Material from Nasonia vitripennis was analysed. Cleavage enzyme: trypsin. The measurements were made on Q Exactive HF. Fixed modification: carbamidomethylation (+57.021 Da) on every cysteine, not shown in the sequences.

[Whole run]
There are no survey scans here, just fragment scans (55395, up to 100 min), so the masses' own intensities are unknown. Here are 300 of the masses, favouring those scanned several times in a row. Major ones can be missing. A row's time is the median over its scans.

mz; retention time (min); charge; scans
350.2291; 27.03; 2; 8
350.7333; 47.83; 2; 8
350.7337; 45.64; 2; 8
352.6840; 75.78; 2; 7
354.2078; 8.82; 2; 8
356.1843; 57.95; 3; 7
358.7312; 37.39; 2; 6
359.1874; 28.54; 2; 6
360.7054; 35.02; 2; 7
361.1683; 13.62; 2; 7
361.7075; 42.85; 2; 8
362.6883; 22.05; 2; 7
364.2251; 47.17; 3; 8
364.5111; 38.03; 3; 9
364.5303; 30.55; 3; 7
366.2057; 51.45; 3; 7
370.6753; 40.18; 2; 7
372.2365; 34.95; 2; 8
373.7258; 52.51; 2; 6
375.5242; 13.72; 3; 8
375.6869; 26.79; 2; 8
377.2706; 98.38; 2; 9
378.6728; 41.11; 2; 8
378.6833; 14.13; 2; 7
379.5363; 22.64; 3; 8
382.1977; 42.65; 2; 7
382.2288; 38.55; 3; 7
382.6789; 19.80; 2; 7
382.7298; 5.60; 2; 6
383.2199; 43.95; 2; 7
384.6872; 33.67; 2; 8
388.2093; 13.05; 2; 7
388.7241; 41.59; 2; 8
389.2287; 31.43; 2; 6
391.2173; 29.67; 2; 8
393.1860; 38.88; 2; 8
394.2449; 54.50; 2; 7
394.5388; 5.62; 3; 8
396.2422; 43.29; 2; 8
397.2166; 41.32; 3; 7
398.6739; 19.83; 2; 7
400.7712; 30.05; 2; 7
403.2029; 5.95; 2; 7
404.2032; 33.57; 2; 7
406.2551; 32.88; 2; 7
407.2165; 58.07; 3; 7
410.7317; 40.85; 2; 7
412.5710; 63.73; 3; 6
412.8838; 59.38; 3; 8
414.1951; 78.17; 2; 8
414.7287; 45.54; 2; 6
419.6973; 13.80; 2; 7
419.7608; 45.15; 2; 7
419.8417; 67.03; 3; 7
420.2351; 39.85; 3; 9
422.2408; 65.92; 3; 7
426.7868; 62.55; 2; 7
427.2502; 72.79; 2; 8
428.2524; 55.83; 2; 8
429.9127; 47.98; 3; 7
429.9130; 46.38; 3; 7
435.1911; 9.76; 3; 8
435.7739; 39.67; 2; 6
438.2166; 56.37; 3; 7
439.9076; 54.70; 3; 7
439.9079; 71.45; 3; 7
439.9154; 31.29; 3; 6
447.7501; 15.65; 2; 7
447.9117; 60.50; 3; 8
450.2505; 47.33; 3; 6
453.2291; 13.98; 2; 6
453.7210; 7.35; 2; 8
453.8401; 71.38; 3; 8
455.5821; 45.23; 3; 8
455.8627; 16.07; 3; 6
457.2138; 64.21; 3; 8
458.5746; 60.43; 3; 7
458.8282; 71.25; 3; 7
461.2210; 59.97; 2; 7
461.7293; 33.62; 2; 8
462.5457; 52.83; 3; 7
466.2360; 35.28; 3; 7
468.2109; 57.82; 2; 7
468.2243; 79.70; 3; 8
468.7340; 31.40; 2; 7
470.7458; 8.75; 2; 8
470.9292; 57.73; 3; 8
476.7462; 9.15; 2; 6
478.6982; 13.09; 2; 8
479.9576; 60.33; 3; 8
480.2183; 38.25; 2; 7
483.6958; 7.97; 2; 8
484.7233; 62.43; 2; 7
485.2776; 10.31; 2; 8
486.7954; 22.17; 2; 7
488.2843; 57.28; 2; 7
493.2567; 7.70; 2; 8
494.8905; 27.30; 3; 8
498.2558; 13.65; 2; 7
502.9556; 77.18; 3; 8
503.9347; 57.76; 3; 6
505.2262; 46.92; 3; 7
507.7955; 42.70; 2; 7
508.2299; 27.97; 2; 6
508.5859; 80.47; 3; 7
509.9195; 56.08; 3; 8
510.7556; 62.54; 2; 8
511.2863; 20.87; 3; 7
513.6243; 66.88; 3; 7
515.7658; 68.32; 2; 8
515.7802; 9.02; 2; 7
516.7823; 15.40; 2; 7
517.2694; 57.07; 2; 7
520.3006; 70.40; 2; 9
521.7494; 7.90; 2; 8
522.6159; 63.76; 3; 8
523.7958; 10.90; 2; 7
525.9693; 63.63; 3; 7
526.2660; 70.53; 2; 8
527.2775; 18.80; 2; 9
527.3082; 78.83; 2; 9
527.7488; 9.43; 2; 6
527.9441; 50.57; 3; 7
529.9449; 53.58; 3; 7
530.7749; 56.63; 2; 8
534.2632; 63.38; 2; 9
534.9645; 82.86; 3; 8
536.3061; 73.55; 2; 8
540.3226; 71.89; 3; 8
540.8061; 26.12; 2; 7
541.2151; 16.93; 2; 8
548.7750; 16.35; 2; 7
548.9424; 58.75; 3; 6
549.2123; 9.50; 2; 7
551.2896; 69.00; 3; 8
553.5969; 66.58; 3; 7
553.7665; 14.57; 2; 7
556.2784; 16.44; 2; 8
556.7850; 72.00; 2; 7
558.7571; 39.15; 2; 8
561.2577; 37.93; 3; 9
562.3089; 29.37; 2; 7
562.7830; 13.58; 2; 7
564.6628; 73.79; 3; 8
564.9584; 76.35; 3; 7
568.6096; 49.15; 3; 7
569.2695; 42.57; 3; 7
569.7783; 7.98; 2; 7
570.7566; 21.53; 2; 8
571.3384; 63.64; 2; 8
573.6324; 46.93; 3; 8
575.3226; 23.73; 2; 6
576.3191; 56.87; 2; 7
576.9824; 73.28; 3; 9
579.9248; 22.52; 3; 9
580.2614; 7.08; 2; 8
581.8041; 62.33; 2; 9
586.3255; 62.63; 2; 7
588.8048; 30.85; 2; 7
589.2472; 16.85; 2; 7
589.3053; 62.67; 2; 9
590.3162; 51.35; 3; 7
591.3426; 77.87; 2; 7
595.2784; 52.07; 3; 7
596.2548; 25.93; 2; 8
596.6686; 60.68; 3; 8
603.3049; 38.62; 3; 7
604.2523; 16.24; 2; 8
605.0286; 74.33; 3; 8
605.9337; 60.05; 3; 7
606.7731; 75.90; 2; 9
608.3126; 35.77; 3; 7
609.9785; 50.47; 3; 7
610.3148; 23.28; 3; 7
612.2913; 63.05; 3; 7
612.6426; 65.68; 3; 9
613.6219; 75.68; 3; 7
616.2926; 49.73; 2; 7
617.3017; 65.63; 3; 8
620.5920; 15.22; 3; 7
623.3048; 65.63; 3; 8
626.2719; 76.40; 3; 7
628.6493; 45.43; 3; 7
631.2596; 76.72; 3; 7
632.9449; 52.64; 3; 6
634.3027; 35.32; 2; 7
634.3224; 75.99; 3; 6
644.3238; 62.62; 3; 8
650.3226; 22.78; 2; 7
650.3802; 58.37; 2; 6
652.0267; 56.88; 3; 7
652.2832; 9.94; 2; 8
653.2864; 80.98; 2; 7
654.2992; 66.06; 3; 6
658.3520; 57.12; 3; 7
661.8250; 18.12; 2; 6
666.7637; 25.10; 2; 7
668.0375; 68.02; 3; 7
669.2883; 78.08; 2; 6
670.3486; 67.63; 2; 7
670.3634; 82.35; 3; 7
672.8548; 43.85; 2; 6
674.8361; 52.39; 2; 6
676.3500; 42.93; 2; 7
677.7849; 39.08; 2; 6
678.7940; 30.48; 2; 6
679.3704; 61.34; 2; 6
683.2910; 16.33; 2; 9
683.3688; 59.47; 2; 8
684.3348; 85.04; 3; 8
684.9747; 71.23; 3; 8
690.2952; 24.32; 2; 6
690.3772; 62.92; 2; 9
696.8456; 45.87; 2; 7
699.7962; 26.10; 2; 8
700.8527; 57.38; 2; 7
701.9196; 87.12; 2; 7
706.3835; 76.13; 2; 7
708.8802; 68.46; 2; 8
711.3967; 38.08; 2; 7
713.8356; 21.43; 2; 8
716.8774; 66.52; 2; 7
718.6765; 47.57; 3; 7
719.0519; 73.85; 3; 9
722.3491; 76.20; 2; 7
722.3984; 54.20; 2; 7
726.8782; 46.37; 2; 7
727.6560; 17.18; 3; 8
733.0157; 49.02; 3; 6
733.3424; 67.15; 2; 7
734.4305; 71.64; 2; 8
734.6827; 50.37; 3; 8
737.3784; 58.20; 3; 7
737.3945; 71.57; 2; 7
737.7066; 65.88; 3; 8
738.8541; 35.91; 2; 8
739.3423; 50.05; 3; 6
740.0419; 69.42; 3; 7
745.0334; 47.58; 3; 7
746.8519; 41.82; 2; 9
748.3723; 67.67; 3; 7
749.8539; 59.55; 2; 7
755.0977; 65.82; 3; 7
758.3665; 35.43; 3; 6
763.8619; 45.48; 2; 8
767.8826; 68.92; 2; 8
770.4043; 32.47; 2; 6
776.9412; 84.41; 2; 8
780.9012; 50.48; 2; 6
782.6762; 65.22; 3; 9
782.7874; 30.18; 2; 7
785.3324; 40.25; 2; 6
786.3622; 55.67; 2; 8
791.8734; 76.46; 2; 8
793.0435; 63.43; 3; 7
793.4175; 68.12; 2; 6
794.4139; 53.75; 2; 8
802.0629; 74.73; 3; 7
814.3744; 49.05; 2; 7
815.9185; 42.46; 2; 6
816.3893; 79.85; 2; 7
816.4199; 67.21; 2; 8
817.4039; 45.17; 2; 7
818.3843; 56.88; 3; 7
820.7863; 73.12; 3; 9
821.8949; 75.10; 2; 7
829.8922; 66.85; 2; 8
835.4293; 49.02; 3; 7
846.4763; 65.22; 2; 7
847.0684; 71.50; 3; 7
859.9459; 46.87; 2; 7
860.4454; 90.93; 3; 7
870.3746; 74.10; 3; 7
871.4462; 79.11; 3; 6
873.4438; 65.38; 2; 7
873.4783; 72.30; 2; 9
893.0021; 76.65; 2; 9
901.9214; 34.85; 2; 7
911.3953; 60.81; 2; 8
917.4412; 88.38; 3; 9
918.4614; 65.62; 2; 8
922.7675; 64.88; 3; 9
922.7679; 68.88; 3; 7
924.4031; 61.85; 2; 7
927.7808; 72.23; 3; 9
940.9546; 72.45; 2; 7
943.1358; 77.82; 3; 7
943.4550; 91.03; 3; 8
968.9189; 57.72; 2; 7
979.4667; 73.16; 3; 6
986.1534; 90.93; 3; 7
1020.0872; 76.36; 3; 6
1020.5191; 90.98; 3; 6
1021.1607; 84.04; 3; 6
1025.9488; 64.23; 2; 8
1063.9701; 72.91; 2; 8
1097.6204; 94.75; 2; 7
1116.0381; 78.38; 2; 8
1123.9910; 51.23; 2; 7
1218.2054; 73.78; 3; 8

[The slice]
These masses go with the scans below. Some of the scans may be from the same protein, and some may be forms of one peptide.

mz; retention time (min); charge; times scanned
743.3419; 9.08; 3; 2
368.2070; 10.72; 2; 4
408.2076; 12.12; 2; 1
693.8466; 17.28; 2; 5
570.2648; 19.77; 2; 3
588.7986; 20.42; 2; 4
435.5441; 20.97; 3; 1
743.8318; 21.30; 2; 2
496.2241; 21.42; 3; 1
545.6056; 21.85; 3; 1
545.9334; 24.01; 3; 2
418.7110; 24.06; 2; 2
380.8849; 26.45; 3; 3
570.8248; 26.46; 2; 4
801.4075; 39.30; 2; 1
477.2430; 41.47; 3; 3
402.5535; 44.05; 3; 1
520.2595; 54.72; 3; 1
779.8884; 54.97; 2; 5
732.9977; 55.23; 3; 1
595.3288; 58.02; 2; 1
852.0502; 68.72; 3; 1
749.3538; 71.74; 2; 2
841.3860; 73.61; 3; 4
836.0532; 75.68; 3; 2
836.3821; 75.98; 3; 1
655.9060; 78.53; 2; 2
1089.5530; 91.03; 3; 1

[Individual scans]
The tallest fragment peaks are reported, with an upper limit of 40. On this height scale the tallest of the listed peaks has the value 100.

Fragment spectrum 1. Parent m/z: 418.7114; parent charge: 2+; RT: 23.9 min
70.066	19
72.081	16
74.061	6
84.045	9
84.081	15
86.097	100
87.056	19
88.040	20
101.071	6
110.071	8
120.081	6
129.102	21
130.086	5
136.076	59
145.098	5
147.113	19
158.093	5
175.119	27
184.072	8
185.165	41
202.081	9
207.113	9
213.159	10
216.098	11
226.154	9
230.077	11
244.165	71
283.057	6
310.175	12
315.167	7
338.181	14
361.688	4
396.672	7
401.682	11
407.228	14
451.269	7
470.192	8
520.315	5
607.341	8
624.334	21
Marked peaks:
* 147.11 = y1 +K
* 244.17 = y2 +P
* 407.23 = y3 +Y
* 520.32 = y4 +L
* 607.34 = y5 +S
* 361.69 = y6++ +D
* 230.08 = b2 +ND
* 129.10 = y1-H2O
* 130.09 = y1-NH3
* 226.15 = y2-H2O
* 87.06 = a1
* 202.08 = a2
* 70.07 = Imm-P
* 84.08 = Imm-K-NH3
* 86.10 = Imm-L/I
* 88.04 = Imm-D
* 136.08 = Imm-Y
Top hit: NDSLYPK (near certain)
Protein: Uncharacterized protein (100114423, A0A7M6UDL5)

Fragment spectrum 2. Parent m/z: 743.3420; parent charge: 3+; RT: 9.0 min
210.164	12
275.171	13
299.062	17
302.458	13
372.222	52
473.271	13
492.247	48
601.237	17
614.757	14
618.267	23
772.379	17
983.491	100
Marked peaks:
* 275.17 = y2 +QK
* 372.22 = y3 +P
* 473.27 = y4 +T
* 983.49 = y9
* 492.25 = y9++
* 618.27 = b5
* 601.24 = b5-NH3
* 614.76 = b12-NH3++
Top hit: CTNKNPSGNANSPNNANTPQK (very likely)
Protein: CCHC-type domain-containing protein (100116612, A0A7M7G1J8)

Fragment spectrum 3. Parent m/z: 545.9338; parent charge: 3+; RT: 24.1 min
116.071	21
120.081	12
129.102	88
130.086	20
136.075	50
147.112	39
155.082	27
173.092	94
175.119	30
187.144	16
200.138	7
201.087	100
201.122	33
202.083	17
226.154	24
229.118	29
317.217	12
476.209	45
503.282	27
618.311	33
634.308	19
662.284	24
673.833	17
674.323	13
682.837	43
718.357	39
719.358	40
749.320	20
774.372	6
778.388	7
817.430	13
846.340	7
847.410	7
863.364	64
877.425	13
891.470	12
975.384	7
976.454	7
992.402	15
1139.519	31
Marked peaks:
* 147.11 = y1 +K
* 317.22 = y3 +GL
* 503.28 = y5 +GE
* 618.31 = y6 +N(deam)
* 719.36 = y7 +T
* 847.41 = y8 +Q
* 976.45 = y9 +E
* 1139.52 = y10 +Y
* 634.31 = y11++ +K
* 682.84 = y12++ +P
* 718.36 = y13++ +A
* 201.09 = b2 +AE
* 129.10 = y1-H2O
* 130.09 = y1-NH3
* 673.83 = y12-H2O++
* 674.32 = y12-NH3++
* 774.37 = y14-NH3++
* 173.09 = a2
* 226.15 = PK internal
* 136.08 = Imm-Y
Top hit: AEAPKYEQTN(deam)GEGLK (near certain)
Protein: Uncharacterized protein (100114423, A0A7M6UDL5)

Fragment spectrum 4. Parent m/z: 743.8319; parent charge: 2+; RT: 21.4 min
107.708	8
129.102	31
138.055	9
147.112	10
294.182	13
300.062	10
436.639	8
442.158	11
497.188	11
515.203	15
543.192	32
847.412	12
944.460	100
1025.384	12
Marked peaks:
* 147.11 = y1 +K
* 294.18 = y2 +F
* 847.41 = y8
* 944.46 = y9 +P
* 543.19 = b5
* 1025.38 = b10
* 129.10 = y1-H2O
* 515.20 = a5
Top hit: CGTSHPPGACPAFK (very likely)
Protein: CCHC-type domain-containing protein (100116612, A0A7M7G1J8)

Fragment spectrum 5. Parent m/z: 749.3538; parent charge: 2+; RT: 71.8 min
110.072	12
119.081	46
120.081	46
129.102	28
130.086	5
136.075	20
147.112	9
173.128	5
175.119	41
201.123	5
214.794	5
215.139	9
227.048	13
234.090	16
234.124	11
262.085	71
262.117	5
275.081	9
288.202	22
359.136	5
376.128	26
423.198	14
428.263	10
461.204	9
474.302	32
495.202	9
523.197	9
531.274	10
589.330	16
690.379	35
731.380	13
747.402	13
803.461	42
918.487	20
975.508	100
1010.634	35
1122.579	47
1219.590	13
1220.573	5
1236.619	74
Marked peaks:
* 175.12 = y1 +R
* 474.30 = y4 +SLV
* 589.33 = y5 +D
* 690.38 = y6 +T
* 803.46 = y7 +L
* 918.49 = y8 +D
* 975.51 = y9 +G
* 1122.58 = y10 +F
* 1236.62 = y11 +N
* 262.09 = b2 +TC
* 376.13 = b3 +N
* 523.20 = b4 +F
* 1219.59 = y11-NH3
* 234.09 = a2
* 495.20 = a4
* 173.13 = SL-CO internal
* 201.12 = SL internal
* 215.14 = LT internal
* 234.12 = NF-CO internal
* 262.12 = NF internal
* 275.08 = CN internal
* 120.08 = Imm-F
Top hit: TCNFGDLTDSLVR (near certain)
Protein: CCHC-type domain-containing protein (100116612, A0A7M7G1J8)

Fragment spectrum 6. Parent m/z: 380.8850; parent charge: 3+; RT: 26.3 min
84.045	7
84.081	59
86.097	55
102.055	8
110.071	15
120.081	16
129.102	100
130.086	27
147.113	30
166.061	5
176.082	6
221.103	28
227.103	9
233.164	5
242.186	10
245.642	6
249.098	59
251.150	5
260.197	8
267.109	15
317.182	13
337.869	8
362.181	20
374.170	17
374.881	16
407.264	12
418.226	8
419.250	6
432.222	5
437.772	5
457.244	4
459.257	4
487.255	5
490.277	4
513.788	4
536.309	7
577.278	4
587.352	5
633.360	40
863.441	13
Marked peaks:
* 147.11 = y1 +K
* 260.20 = y2 +I
* 407.26 = y3 +F
* 536.31 = y4 +E
* 633.36 = y5 +P
* 317.18 = y5++
* 437.77 = y7++ +LK
* 337.87 = y8+++ +H
* 267.11 = b2 +EH
* 129.10 = y1-H2O
* 130.09 = y1-NH3
* 242.19 = y2-H2O
* 249.10 = b2-H2O
* 362.18 = b3-H2O
* 490.28 = b4-H2O
* 245.64 = b4-H2O++
* 863.44 = b7-H2O
* 432.22 = b7-H2O++
* 102.06 = a1
* 374.88 = prec-H2O+++
* 227.10 = PE internal
* 251.15 = HL internal
* 374.17 = PEF internal
* 487.26 = PEFI internal
* 84.05 = Imm-E-H2O
* 84.08 = Imm-K-NH3
* 86.10 = Imm-L/I
* 110.07 = Imm-H
* 120.08 = Imm-F
Top hit: EHLKPEFIK (near certain)
Protein: Uncharacterized protein (100114423, A0A7M6UDL5)

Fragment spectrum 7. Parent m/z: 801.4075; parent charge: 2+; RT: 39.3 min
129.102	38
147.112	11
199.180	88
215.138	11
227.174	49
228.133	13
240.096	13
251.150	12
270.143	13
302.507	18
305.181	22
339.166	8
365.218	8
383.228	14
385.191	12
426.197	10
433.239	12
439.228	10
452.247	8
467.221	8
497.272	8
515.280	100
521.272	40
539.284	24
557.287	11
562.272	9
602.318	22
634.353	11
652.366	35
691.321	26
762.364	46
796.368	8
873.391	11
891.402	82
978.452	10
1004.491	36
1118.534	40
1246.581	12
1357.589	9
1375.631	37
Marked peaks:
* 147.11 = y1 +K
* 305.18 = y3 +TG
* 433.24 = y4 +Q
* 562.27 = y5 +E
* 691.32 = y6 +E
* 762.36 = y7 +A
* 891.40 = y8 +E
* 1004.49 = y9 +I
* 1118.53 = y10 +N
* 1246.58 = y11 +Q
* 1375.63 = y12 +E
* 227.17 = b2 +LI
* 129.10 = y1-H2O
* 873.39 = y8-H2O
* 199.18 = a2
* 228.13 = NI internal
Top hit: LIEQNIEAEEQTGK (near certain)
Protein: t-SNARE coiled-coil homology domain-containing protein (A0A7M7M1X5)

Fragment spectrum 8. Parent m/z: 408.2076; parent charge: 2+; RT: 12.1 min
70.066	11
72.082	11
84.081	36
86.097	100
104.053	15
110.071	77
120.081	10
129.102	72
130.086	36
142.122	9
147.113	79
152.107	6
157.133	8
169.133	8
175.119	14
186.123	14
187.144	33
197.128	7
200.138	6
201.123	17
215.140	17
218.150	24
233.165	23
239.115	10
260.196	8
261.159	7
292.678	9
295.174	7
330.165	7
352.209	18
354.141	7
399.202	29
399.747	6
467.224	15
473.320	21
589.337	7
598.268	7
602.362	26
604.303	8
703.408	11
Marked peaks:
* 147.11 = y1 +K
* 218.15 = y2 +A
* 239.12 = b2 +HT
* 354.14 = b3 +D
* 467.22 = b4 +L
* 598.27 = b5 +M
* 129.10 = y1-H2O
* 130.09 = y1-NH3
* 200.14 = y2-H2O
* 201.12 = y2-NH3
* 399.20 = prec-H2O++
* 330.17 = TDL internal
* 84.08 = Imm-K-NH3
* 86.10 = Imm-L/I
* 104.05 = Imm-M
* 110.07 = Imm-H
Top hit: HTDLMAK (near certain)
Protein: Uncharacterized protein (100114423, A0A7M6UDL5)

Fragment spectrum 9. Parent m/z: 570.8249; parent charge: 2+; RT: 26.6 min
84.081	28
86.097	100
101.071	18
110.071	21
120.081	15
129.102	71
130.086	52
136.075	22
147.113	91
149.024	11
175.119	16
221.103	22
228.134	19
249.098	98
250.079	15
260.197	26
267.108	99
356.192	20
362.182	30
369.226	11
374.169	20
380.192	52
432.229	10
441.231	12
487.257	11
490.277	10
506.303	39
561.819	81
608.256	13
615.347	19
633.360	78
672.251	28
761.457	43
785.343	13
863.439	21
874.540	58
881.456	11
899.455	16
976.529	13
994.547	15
The same neutral mass as scan 6, in a different charge state and at about the same time. Recurring here: that scan's b2, y1, y2 and y5.
Marked peaks:
* 147.11 = y1 +K
* 260.20 = y2 +I
* 633.36 = y5 +PEF
* 761.46 = y6 +K
* 874.54 = y7 +L
* 506.30 = y8++ +H
* 267.11 = b2 +EH
* 380.19 = b3 +L
* 881.46 = b7
* 441.23 = b7++
* 994.55 = b8 +I
* 129.10 = y1-H2O
* 130.09 = y1-NH3
* 615.35 = y5-H2O
* 249.10 = b2-H2O
* 362.18 = b3-H2O
* 490.28 = b4-H2O
* 863.44 = b7-H2O
* 432.23 = b7-H2O++
* 976.53 = b8-H2O
* 561.82 = prec-H2O++
* 374.17 = PEF internal
* 487.26 = PEFI internal
* 84.08 = Imm-K-NH3
* 86.10 = Imm-L/I
* 110.07 = Imm-H
* 120.08 = Imm-F
Top hit: EHLKPEFIK (near certain)
Protein: Uncharacterized protein (100114423, A0A7M6UDL5)

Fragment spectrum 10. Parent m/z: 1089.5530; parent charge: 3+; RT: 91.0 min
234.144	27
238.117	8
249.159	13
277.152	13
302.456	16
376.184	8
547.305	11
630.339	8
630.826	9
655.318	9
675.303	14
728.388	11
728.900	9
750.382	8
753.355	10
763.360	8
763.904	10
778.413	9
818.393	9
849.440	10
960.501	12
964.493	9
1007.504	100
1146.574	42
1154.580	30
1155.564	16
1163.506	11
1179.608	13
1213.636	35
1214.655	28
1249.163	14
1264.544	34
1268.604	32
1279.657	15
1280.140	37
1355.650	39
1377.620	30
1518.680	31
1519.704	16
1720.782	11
Marked peaks:
* 234.14 = y2 +SK
* 547.31 = y5 +VDV
* 1007.50 = y9
* 1154.58 = y10 +F
* 1268.60 = y11 +N
* 1355.65 = y12 +S
* 1518.68 = y13 +Y
* 1720.78 = y15 +TT
* 277.15 = b2 +YL
* 960.50 = b9
* 1146.57 = b11 +AD
* 249.16 = a2
Top hit: YLAGNNLTIADLLTATTYSNFPFTDVDVSK as its M+2 isotope (very likely)
Protein: Uncharacterized protein (100114423, A0A7M6UDL5)

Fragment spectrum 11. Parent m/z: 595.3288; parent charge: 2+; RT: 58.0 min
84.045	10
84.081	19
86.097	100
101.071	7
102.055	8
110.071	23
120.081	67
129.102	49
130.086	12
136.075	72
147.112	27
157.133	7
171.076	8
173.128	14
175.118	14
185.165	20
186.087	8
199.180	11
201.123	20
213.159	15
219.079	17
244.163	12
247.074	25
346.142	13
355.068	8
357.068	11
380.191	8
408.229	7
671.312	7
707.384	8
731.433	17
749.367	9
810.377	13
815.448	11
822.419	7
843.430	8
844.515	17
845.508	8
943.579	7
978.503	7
Marked peaks:
* 147.11 = y1 +K
* 731.43 = y6
* 844.52 = y7 +I
* 943.58 = y8 +V
* 247.07 = b2 +DM
* 346.14 = b3 +V
* 129.10 = y1-H2O
* 130.09 = y1-NH3
* 219.08 = a2
* 84.08 = Imm-K-NH3
* 86.10 = Imm-L/I
Top hit: DMVILDIKDK (very likely)
Protein: CCHC-type domain-containing protein (100116612, A0A7M7G1J8)

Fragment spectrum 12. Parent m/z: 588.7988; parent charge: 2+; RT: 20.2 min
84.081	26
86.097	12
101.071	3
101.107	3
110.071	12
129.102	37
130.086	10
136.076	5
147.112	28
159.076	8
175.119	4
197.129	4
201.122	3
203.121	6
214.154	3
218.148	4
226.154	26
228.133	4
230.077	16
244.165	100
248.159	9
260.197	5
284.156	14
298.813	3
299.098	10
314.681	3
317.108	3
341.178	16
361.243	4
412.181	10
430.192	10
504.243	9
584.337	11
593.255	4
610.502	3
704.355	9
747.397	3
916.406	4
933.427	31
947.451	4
Relative to scan 1, this peptide measures about 340.17 Da heavier. Recurring here: scan 1's b2, y1 and y2. Shifted by that mass: that scan's y3 to 747.40 (y6 here).
Marked peaks:
* 147.11 = y1 +K
* 244.17 = y2 +P
* 584.34 = y5 +PKD
* 747.40 = y6 +Y
* 230.08 = b2 +ND
* 317.11 = b3 +S
* 430.19 = b4 +L
* 593.26 = b5 +Y
* 933.43 = b8 +PKD
* 129.10 = y1-H2O
* 130.09 = y1-NH3
* 226.15 = y2-H2O
* 341.18 = y3-H2O
* 284.16 = y5-NH3++
* 299.10 = b3-H2O
* 412.18 = b4-H2O
* 916.41 = b8-NH3
* 201.12 = SL internal
* 504.24 = YPKD internal
* 84.08 = Imm-K-NH3
* 86.10 = Imm-L/I
* 101.11 = Imm-K
* 136.08 = Imm-Y
Top hit: NDSLYPKDPK (near certain)
Protein: Uncharacterized protein (100114423, A0A7M6UDL5)

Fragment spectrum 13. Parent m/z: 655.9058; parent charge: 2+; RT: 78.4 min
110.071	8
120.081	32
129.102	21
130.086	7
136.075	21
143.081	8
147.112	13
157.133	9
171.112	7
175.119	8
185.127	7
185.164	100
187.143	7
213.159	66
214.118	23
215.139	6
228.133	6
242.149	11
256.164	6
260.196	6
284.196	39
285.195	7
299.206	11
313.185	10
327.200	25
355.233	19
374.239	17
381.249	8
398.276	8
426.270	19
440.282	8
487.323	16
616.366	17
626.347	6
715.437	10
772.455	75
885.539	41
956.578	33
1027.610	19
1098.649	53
Marked peaks:
* 147.11 = y1 +K
* 260.20 = y2 +L
* 374.24 = y3 +N
* 487.32 = y4 +L
* 616.37 = y5 +E
* 715.44 = y6 +V
* 772.46 = y7 +G
* 885.54 = y8 +L
* 956.58 = y9 +A
* 1027.61 = y10 +A
* 1098.65 = y11 +A
* 213.16 = b2 +LV
* 284.20 = b3 +A
* 355.23 = b4 +A
* 426.27 = b5 +A
* 129.10 = y1-H2O
* 130.09 = y1-NH3
* 185.16 = a2
* 398.28 = a5
* 143.08 = AA internal
* 157.13 = AL-CO internal
* 171.11 = VA internal
* 185.13 = AL internal
* 214.12 = AAA internal
* 228.13 = LN internal
* 242.15 = VAA internal
* 256.16 = AAL internal
* 313.19 = VAAA internal
* 327.20 = AAAL internal
Top hit: LVAAALGVELNLK (near certain)
Protein: Uncharacterized protein (100114423, A0A7M6UDL5)

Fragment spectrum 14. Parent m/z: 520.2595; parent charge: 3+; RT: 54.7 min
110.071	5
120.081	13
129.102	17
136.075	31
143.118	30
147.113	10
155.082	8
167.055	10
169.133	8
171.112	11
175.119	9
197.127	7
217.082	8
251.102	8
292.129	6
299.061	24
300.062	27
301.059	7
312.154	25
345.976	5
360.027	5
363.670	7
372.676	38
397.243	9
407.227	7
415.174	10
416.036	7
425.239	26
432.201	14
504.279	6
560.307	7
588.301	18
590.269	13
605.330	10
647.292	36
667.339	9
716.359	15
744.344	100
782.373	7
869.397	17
Marked peaks:
* 175.12 = y1 +R
* 432.20 = y3 +PC
* 590.27 = y5 +SA
* 647.29 = y6 +G
* 744.34 = y7 +P
* 372.68 = y7++
* 197.13 = b2 +PV
* 312.15 = b3 +D
* 425.24 = b4 +L
* 588.30 = b5 +Y
* 716.36 = b6 +Q
* 415.17 = y3-NH3
* 363.67 = y7-H2O++
* 407.23 = b4-H2O
* 169.13 = a2
* 397.24 = a4
* 560.31 = a5
* 155.08 = PG internal
* 292.13 = YQ internal
* 504.28 = LYQV internal
* 136.08 = Imm-Y
Top hit: PVDLYQVPGSAPCR (near certain)
Protein: Uncharacterized protein (100114423, A0A7M6UDL5)

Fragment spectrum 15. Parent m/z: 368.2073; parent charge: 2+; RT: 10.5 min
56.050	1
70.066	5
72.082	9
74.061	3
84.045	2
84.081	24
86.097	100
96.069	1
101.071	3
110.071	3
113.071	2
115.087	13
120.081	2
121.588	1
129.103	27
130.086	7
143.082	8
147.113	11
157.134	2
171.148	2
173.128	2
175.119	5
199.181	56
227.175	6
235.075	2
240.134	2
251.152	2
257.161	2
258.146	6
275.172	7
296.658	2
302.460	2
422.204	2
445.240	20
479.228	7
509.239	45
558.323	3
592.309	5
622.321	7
Marked peaks:
* 147.11 = y1 +K
* 422.20 = y4 +SGM
* 509.24 = y5 +S
* 622.32 = y6 +L
* 227.18 = b2 +IL
* 129.10 = y1-H2O
* 130.09 = y1-NH3
* 199.18 = a2
* 84.08 = Imm-K-NH3
* 86.10 = Imm-L/I
Top hit: ILSSGMK (very likely)
Protein: Fanconi anemia group D2 protein (A0A7M7M206)

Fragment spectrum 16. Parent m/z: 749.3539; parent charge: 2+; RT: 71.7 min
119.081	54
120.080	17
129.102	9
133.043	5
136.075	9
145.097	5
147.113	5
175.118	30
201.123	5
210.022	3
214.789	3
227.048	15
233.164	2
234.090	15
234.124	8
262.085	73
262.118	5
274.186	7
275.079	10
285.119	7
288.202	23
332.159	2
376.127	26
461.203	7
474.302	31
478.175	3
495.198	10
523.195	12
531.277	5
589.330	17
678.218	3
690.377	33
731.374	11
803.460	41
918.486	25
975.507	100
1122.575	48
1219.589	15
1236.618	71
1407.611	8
The same precursor as scan 5 and at about the same time. Shared peaks include scan 5's y4, y5, y6, y7, y8, y9, y10 and y11.
Marked peaks:
* 175.12 = y1 +R
* 274.19 = y2 +V
* 474.30 = y4 +SL
* 589.33 = y5 +D
* 690.38 = y6 +T
* 803.46 = y7 +L
* 918.49 = y8 +D
* 975.51 = y9 +G
* 1122.58 = y10 +F
* 1236.62 = y11 +N
* 262.09 = b2 +TC
* 376.13 = b3 +N
* 523.20 = b4 +F
* 1219.59 = y11-NH3
* 678.22 = b6-NH3
* 234.09 = a2
* 495.20 = a4
* 201.12 = SL internal
* 234.12 = NF-CO internal
* 262.12 = NF internal
* 275.08 = CN internal
* 120.08 = Imm-F
* 133.04 = Imm-C(cam)
Top hit: TCNFGDLTDSLVR (near certain)
Protein: CCHC-type domain-containing protein (100116612, A0A7M7G1J8)

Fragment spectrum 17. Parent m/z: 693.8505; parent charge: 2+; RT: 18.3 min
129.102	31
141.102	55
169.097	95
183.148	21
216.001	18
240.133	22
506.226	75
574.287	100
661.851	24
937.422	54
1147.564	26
Marked peaks:
* 506.23 = y4
* 937.42 = y8
* 1147.56 = y10 +PL
* 574.29 = y10++
* 169.10 = b2 +AP
* 240.13 = b3 +A
* 129.10 = y1-H2O
* 141.10 = a2
* 661.85 = prec-CH4SO++
Top hit: APAPLSDTKPM(ox)DK (very likely)
Protein: CCHC-type domain-containing protein (100116612, A0A7M7G1J8)

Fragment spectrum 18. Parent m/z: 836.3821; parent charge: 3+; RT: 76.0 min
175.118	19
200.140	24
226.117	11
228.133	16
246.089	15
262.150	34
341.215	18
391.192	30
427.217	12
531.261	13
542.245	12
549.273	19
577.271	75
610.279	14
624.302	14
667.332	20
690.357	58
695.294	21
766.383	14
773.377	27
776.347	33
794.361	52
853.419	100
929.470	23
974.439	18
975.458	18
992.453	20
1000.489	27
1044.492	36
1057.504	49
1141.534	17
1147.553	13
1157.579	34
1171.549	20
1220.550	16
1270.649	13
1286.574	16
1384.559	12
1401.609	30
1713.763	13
Marked peaks: none made
Top hit: unknown

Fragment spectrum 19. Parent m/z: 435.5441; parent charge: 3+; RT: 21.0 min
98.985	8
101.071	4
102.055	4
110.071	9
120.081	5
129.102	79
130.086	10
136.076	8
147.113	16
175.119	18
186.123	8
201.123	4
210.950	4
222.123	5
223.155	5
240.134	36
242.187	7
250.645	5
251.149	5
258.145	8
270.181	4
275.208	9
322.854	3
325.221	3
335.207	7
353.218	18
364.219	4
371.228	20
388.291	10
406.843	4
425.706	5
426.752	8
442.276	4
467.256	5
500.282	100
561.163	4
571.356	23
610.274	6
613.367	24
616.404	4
Marked peaks: none made
Top hit: not identified

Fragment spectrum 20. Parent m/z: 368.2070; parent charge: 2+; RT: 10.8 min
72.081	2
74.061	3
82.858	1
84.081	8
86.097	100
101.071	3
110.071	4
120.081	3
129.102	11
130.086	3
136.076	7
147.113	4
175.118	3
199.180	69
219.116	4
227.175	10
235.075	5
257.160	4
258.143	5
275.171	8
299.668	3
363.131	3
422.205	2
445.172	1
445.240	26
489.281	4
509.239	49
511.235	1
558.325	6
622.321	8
Same precursor as scan 15 and at about the same time. Recurring here: scan 15's b2, y1, y4, y5 and y6.
Marked peaks:
* 147.11 = y1 +K
* 422.21 = y4 +SGM
* 509.24 = y5 +S
* 622.32 = y6 +L
* 227.18 = b2 +IL
* 129.10 = y1-H2O
* 130.09 = y1-NH3
* 199.18 = a2
* 363.13 = SSGM internal
* 84.08 = Imm-K-NH3
* 86.10 = Imm-L/I
Top hit: ILSSGMK (near certain)
Protein: Fanconi anemia group D2 protein (A0A7M7M206)

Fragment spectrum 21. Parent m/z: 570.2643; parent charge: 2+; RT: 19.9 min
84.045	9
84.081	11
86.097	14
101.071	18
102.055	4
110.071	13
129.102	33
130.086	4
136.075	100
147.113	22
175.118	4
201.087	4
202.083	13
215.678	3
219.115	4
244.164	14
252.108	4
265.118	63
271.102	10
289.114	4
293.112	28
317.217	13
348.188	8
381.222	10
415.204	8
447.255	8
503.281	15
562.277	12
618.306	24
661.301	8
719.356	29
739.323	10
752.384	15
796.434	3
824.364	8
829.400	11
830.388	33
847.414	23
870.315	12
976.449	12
Compared with scan 3, this peptide measures about 496.27 Da lighter. The peaks in common include that scan's y1, y3, y5, y6, y7, y8 and y9.
Marked peaks:
* 147.11 = y1 +K
* 317.22 = y3 +GL
* 503.28 = y5 +GE
* 618.31 = y6 +N(deam)
* 719.36 = y7 +T
* 847.41 = y8 +Q
* 976.45 = y9 +E
* 293.11 = b2 +YE
* 129.10 = y1-H2O
* 130.09 = y1-NH3
* 829.40 = y8-H2O
* 830.39 = y8-NH3
* 415.20 = y8-H2O++
* 265.12 = a2
* 84.05 = Imm-E-H2O
* 84.08 = Imm-K-NH3
* 86.10 = Imm-L/I
* 101.07 = Imm-Q
* 102.06 = Imm-E
* 136.08 = Imm-Y
Top hit: YEQTN(deam)GEGLK (near certain)
Protein: Uncharacterized protein (100114423, A0A7M6UDL5)

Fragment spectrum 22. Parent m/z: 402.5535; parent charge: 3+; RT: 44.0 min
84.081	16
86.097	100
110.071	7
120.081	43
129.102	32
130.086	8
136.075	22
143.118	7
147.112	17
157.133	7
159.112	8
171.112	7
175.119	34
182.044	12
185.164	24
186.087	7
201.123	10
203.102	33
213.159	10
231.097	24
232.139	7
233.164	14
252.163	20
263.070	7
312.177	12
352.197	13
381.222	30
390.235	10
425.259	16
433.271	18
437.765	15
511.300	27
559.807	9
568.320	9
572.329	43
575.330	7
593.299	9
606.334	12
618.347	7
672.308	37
Marked peaks:
* 147.11 = y1 +K
* 390.24 = y3 +KD
* 252.16 = y4++ +I
* 618.35 = y5 +D
* 263.07 = b2 +DM(ox)
* 129.10 = y1-H2O
* 130.09 = y1-NH3
* 381.22 = prec-CH4SO+++
* 84.08 = Imm-K-NH3
* 86.10 = Imm-L/I
Top hit: DM(ox)VILDIKDK (near certain)
Protein: CCHC-type domain-containing protein (100116612, A0A7M7G1J8)

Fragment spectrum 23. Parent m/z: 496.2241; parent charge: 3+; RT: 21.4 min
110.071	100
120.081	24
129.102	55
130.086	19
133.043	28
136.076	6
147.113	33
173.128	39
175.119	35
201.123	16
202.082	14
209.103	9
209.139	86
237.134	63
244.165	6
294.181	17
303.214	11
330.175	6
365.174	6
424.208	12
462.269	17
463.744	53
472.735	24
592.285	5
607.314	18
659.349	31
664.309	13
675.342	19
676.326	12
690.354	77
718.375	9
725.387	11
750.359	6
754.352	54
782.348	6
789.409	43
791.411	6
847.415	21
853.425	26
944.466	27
The same neutral mass as scan 4, in a different charge state and at about the same time. Shared peaks include that scan's y1, y2, y8 and y9.
Marked peaks:
* 147.11 = y1 +K
* 294.18 = y2 +F
* 462.27 = y4 +PA
* 750.36 = y7 +GAC
* 847.42 = y8 +P
* 424.21 = y8++
* 944.47 = y9 +P
* 472.74 = y9++
* 129.10 = y1-H2O
* 130.09 = y1-NH3
* 133.04 = a1
* 110.07 = Imm-H
* 120.08 = Imm-F
Top hit: CGTSHPPGACPAFK (very likely)
Protein: CCHC-type domain-containing protein (100116612, A0A7M7G1J8)

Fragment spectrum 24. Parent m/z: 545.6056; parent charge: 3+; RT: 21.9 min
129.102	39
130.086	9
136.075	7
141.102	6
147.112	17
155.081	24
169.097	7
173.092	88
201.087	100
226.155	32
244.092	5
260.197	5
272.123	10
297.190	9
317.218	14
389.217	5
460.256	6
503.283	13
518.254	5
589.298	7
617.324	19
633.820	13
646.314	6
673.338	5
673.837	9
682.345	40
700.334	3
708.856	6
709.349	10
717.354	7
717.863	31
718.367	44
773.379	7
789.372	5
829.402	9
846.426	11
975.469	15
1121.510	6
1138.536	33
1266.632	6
Relative to scan 3, the neutral mass is about 0.98 Da lighter. The peaks in common include scan 3's b2, y1, y3 and y5. Shifted by that mass: that scan's y6 to 617.32, y7 to 718.37, y8 to 846.43, y9 to 975.47, y10 to 1138.54.
Marked peaks:
* 147.11 = y1 +K
* 260.20 = y2 +L
* 317.22 = y3 +G
* 503.28 = y5 +GE
* 617.32 = y6 +N
* 718.37 = y7 +T
* 846.43 = y8 +Q
* 975.47 = y9 +E
* 1138.54 = y10 +Y
* 1266.63 = y11 +K
* 633.82 = y11++
* 682.35 = y12++ +P
* 717.86 = y13++ +A
* 201.09 = b2 +AE
* 272.12 = b3 +A
* 789.37 = b7
* 129.10 = y1-H2O
* 130.09 = y1-NH3
* 829.40 = y8-NH3
* 1121.51 = y10-NH3
* 673.34 = y12-H2O++
* 673.84 = y12-NH3++
* 708.86 = y13-H2O++
* 709.35 = y13-NH3++
* 773.38 = y14-H2O++
* 173.09 = a2
* 141.10 = AP-CO internal
* 169.10 = AP internal
* 226.16 = PK internal
* 244.09 = GEG internal
* 297.19 = APK internal
* 389.22 = PKY internal
* 460.26 = APKY internal
* 646.31 = PKYEQ internal
* 136.08 = Imm-Y
Top hit: AEAPKYEQTNGEGLK (near certain)
Protein: Uncharacterized protein (100114423, A0A7M6UDL5)

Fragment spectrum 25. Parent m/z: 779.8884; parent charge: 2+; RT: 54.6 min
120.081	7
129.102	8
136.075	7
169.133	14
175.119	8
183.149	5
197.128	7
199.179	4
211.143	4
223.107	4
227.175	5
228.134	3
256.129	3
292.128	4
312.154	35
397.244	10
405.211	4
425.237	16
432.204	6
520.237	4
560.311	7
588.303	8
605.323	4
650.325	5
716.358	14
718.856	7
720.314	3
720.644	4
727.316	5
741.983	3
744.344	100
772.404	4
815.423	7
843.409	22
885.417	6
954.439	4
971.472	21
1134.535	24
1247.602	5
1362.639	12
Same neutral mass as scan 14, at another charge and at about the same time. The peaks in common include that scan's b2, b3, b4, b5, b6, y1, y3 and y7.
Marked peaks:
* 175.12 = y1 +R
* 432.20 = y3 +PC
* 744.34 = y7
* 843.41 = y8 +V
* 971.47 = y9 +Q
* 1134.54 = y10 +Y
* 1247.60 = y11 +L
* 1362.64 = y12 +D
* 197.13 = b2 +PV
* 312.15 = b3 +D
* 425.24 = b4 +L
* 588.30 = b5 +Y
* 716.36 = b6 +Q
* 815.42 = b7 +V
* 727.32 = y7-NH3
* 954.44 = y9-NH3
* 169.13 = a2
* 397.24 = a4
* 228.13 = QV internal
* 256.13 = SAP internal
* 292.13 = YQ internal
* 405.21 = LYQ internal
* 520.24 = DLYQ internal
* 136.08 = Imm-Y
Top hit: PVDLYQVPGSAPCR (near certain)
Protein: Uncharacterized protein (100114423, A0A7M6UDL5)

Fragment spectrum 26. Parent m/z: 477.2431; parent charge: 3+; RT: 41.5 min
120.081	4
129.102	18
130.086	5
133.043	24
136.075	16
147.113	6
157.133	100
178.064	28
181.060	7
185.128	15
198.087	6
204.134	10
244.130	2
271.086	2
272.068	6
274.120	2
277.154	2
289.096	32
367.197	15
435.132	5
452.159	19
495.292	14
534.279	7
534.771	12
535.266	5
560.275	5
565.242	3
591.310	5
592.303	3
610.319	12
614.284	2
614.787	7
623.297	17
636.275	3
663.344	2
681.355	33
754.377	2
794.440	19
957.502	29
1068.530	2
Marked peaks:
* 147.11 = y1 +K
* 204.13 = y2 +G
* 367.20 = y3 +Y
* 495.29 = y4 +K
* 610.32 = y5 +D
* 681.36 = y6 +A
* 794.44 = y7 +L
* 957.50 = y8 +Y
* 623.30 = y10++ +CQ
* 185.13 = b2 +AI
* 636.28 = b5 +CQY
* 129.10 = y1-H2O
* 130.09 = y1-NH3
* 592.30 = y5-H2O
* 663.34 = y6-H2O
* 1068.53 = y9-NH3
* 534.28 = y9-H2O++
* 534.77 = y9-NH3++
* 614.79 = y10-NH3++
* 157.13 = a2
* 244.13 = DK internal
* 274.12 = IC internal
* 277.15 = YL internal
* 289.10 = CQ internal
* 452.16 = CQY internal
* 565.24 = ICQY internal
* 133.04 = Imm-C(cam)
* 136.08 = Imm-Y
Top hit: AICQYLADKYGK (near certain)
Protein: Uncharacterized protein (100114423, A0A7M6UDL5)

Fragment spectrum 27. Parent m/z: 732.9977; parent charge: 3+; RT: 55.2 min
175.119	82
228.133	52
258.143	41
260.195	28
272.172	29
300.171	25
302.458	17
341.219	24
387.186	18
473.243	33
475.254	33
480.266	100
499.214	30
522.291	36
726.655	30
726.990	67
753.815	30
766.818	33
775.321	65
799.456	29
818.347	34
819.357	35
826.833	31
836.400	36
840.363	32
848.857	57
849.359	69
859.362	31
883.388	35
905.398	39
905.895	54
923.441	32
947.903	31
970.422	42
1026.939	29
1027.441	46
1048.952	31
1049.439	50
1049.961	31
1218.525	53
Marked peaks: none made
Top hit: unassigned

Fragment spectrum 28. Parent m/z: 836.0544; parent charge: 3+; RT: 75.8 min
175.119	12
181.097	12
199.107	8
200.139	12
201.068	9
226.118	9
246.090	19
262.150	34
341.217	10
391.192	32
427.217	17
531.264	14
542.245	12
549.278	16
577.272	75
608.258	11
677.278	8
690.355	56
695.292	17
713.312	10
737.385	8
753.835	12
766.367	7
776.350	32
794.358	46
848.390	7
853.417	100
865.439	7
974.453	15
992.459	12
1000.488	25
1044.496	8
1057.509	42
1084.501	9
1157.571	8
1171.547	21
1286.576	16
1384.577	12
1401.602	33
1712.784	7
Marked peaks:
* 175.12 = y1 +R
* 262.15 = y2 +S
* 391.19 = y3 +E
* 577.27 = y4 +W
* 690.36 = y5 +L
* 853.42 = y6 +Y
* 427.22 = y6++
* 1000.49 = y7 +F
* 1057.51 = y8 +G
* 1171.55 = y9 +N
* 1286.58 = y10 +D
* 1401.60 = y11 +D
* 1712.78 = y14 +PTI
* 246.09 = b2 +MN
* 608.26 = b5 +PQH
* 695.29 = b6 +S
* 794.36 = b7 +V
* 992.46 = b9 +PT
* 753.84 = b14++
* 1384.58 = y11-NH3
* 848.39 = y14-NH3++
* 677.28 = b6-H2O
* 776.35 = b7-H2O
* 974.45 = b9-H2O
* 766.37 = a7
* 181.10 = PT-H2O internal
* 199.11 = PT internal
* 226.12 = PQ internal
* 542.25 = PTIDD internal
* 549.28 = PQHSV internal
Top hit: MNPQHSVPTIDDNGFYLWESR (near certain)
Protein: Uncharacterized protein (100114423, A0A7M6UDL5)

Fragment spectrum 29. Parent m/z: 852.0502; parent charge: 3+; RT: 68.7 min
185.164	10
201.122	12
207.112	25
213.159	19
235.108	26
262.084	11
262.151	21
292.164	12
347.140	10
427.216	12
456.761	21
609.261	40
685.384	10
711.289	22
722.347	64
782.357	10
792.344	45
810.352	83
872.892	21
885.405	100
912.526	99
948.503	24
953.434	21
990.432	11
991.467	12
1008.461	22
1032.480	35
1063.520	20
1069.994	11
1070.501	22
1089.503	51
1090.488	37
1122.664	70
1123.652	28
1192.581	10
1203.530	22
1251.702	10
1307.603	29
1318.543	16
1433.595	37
Marked peaks:
* 262.15 = y2 +SR
* 609.26 = y4 +W(diox)E
* 722.35 = y5 +L
* 885.41 = y6 +Y
* 1032.48 = y7 +F
* 1089.50 = y8 +G
* 1203.53 = y9 +N
* 1433.60 = y11 +DD
* 872.89 = y14++ +PTI
* 262.08 = b2 +M(ox)N
* 711.29 = b6
* 810.35 = b7 +V
* 1008.46 = b9 +PT
* 347.14 = b6-H2O++
* 792.34 = b7-H2O
* 990.43 = b9-H2O
* 782.36 = a7
* 427.22 = PTID internal
Top hit: M(ox)NPQHSVPTIDDNGFYLW(diox)ESR (very likely)
Protein: Uncharacterized protein (100114423, A0A7M6UDL5)

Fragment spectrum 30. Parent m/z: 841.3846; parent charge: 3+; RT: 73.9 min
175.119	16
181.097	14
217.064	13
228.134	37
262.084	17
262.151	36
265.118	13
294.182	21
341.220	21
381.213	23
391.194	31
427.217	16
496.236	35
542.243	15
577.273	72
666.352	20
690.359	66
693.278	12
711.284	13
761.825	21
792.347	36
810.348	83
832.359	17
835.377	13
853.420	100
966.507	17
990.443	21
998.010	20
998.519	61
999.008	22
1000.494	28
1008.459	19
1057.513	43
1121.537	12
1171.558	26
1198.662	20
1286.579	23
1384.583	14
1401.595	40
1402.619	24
Compared with scan 28, this peptide measures about 15.99 Da heavier. Shared peaks include that scan's y5, y6, y6++, y7, y8, y9, y10 and y11. Moved by the same mass, divided by the ion's charge: scan 28's b2 to 262.08, b6 to 711.28, b7 to 810.35, b9 to 1008.46, b14++ to 761.83.
Marked peaks:
* 175.12 = y1 +R
* 262.15 = y2 +S
* 391.19 = y3 +E
* 577.27 = y4 +W
* 690.36 = y5 +L
* 853.42 = y6 +Y
* 427.22 = y6++
* 1000.49 = y7 +F
* 1057.51 = y8 +G
* 1171.56 = y9 +N
* 1286.58 = y10 +D
* 1401.60 = y11 +D
* 262.08 = b2 +M(ox)N
* 711.28 = b6
* 810.35 = b7 +V
* 1008.46 = b9 +PT
* 1121.54 = b10 +I
* 761.83 = b14++
* 835.38 = b15++ +F
* 1384.58 = y11-NH3
* 693.28 = b6-H2O
* 792.35 = b7-H2O
* 990.44 = b9-H2O
* 542.24 = PTIDD internal
Top hit: M(ox)NPQHSVPTIDDNGFYLWESR (near certain)
Protein: Uncharacterized protein (100114423, A0A7M6UDL5)

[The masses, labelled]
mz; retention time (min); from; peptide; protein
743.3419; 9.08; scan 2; CTNKNPSGNANSPNNANTPQK; CCHC-type domain-containing protein (A0A7M7G1J8)
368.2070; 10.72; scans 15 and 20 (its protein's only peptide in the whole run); ILSSGMK; Fanconi anemia group D2 protein (A0A7M7M206) (rests on one peptide)
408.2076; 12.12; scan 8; HTDLMAK; Uncharacterized protein (A0A7M6UDL5)
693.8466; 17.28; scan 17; APAPLSDTKPM(ox)DK; CCHC-type domain-containing protein (A0A7M7G1J8)
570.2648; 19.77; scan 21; YEQTN(deam)GEGLK; Uncharacterized protein (A0A7M6UDL5)
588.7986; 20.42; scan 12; NDSLYPKDPK; Uncharacterized protein (A0A7M6UDL5)
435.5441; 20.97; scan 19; not assigned; -
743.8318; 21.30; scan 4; CGTSHPPGACPAFK; CCHC-type domain-containing protein (A0A7M7G1J8)
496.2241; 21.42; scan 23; CGTSHPPGACPAFK; CCHC-type domain-containing protein (A0A7M7G1J8)
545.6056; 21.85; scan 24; AEAPKYEQTNGEGLK; Uncharacterized protein (A0A7M6UDL5)
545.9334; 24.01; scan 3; AEAPKYEQTN(deam)GEGLK; Uncharacterized protein (A0A7M6UDL5)
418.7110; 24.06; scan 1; NDSLYPK; Uncharacterized protein (A0A7M6UDL5)
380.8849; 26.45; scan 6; EHLKPEFIK; Uncharacterized protein (A0A7M6UDL5)
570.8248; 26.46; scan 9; EHLKPEFIK; Uncharacterized protein (A0A7M6UDL5)
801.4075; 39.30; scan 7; LIEQNIEAEEQTGK; t-SNARE coiled-coil homology domain-containing protein (A0A7M7M1X5)
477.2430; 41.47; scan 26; AICQYLADKYGK; Uncharacterized protein (A0A7M6UDL5)
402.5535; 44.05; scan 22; DM(ox)VILDIKDK; CCHC-type domain-containing protein (A0A7M7G1J8)
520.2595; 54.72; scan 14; PVDLYQVPGSAPCR; Uncharacterized protein (A0A7M6UDL5)
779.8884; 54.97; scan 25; PVDLYQVPGSAPCR; Uncharacterized protein (A0A7M6UDL5)
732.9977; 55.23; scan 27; not assigned; -
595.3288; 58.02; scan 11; DMVILDIKDK; CCHC-type domain-containing protein (A0A7M7G1J8)
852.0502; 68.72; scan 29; M(ox)NPQHSVPTIDDNGFYLW(diox)ESR; Uncharacterized protein (A0A7M6UDL5)
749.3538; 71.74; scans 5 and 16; TCNFGDLTDSLVR; CCHC-type domain-containing protein (A0A7M7G1J8)
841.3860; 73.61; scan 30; M(ox)NPQHSVPTIDDNGFYLWESR; Uncharacterized protein (A0A7M6UDL5)
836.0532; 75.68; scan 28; MNPQHSVPTIDDNGFYLWESR; Uncharacterized protein (A0A7M6UDL5)
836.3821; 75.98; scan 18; not assigned; -
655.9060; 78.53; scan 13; LVAAALGVELNLK; Uncharacterized protein (A0A7M6UDL5)
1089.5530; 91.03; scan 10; YLAGNNLTIADLLTATTYSNFPFTDVDVSK as its M+2 isotope; Uncharacterized protein (A0A7M6UDL5)

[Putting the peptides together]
- Scans 1, 3, 6, 8, 9, 10, 12, 13, 14, 21, 24, 25, 26, 28, 29 and 30: 11 peptides of Uncharacterized protein (100114423, A0A7M6UDL5). These scans cover residues 2-15, 19-90, 147-176 and 189-203 of its 215 residues.
- Scans 2, 4, 5, 11, 16, 17, 22 and 23: 5 peptides of CCHC-type domain-containing protein (100116612, A0A7M7G1J8). These scans cover residues 7-19, 122-144, 212-225 and 241-261 of its 281 residues.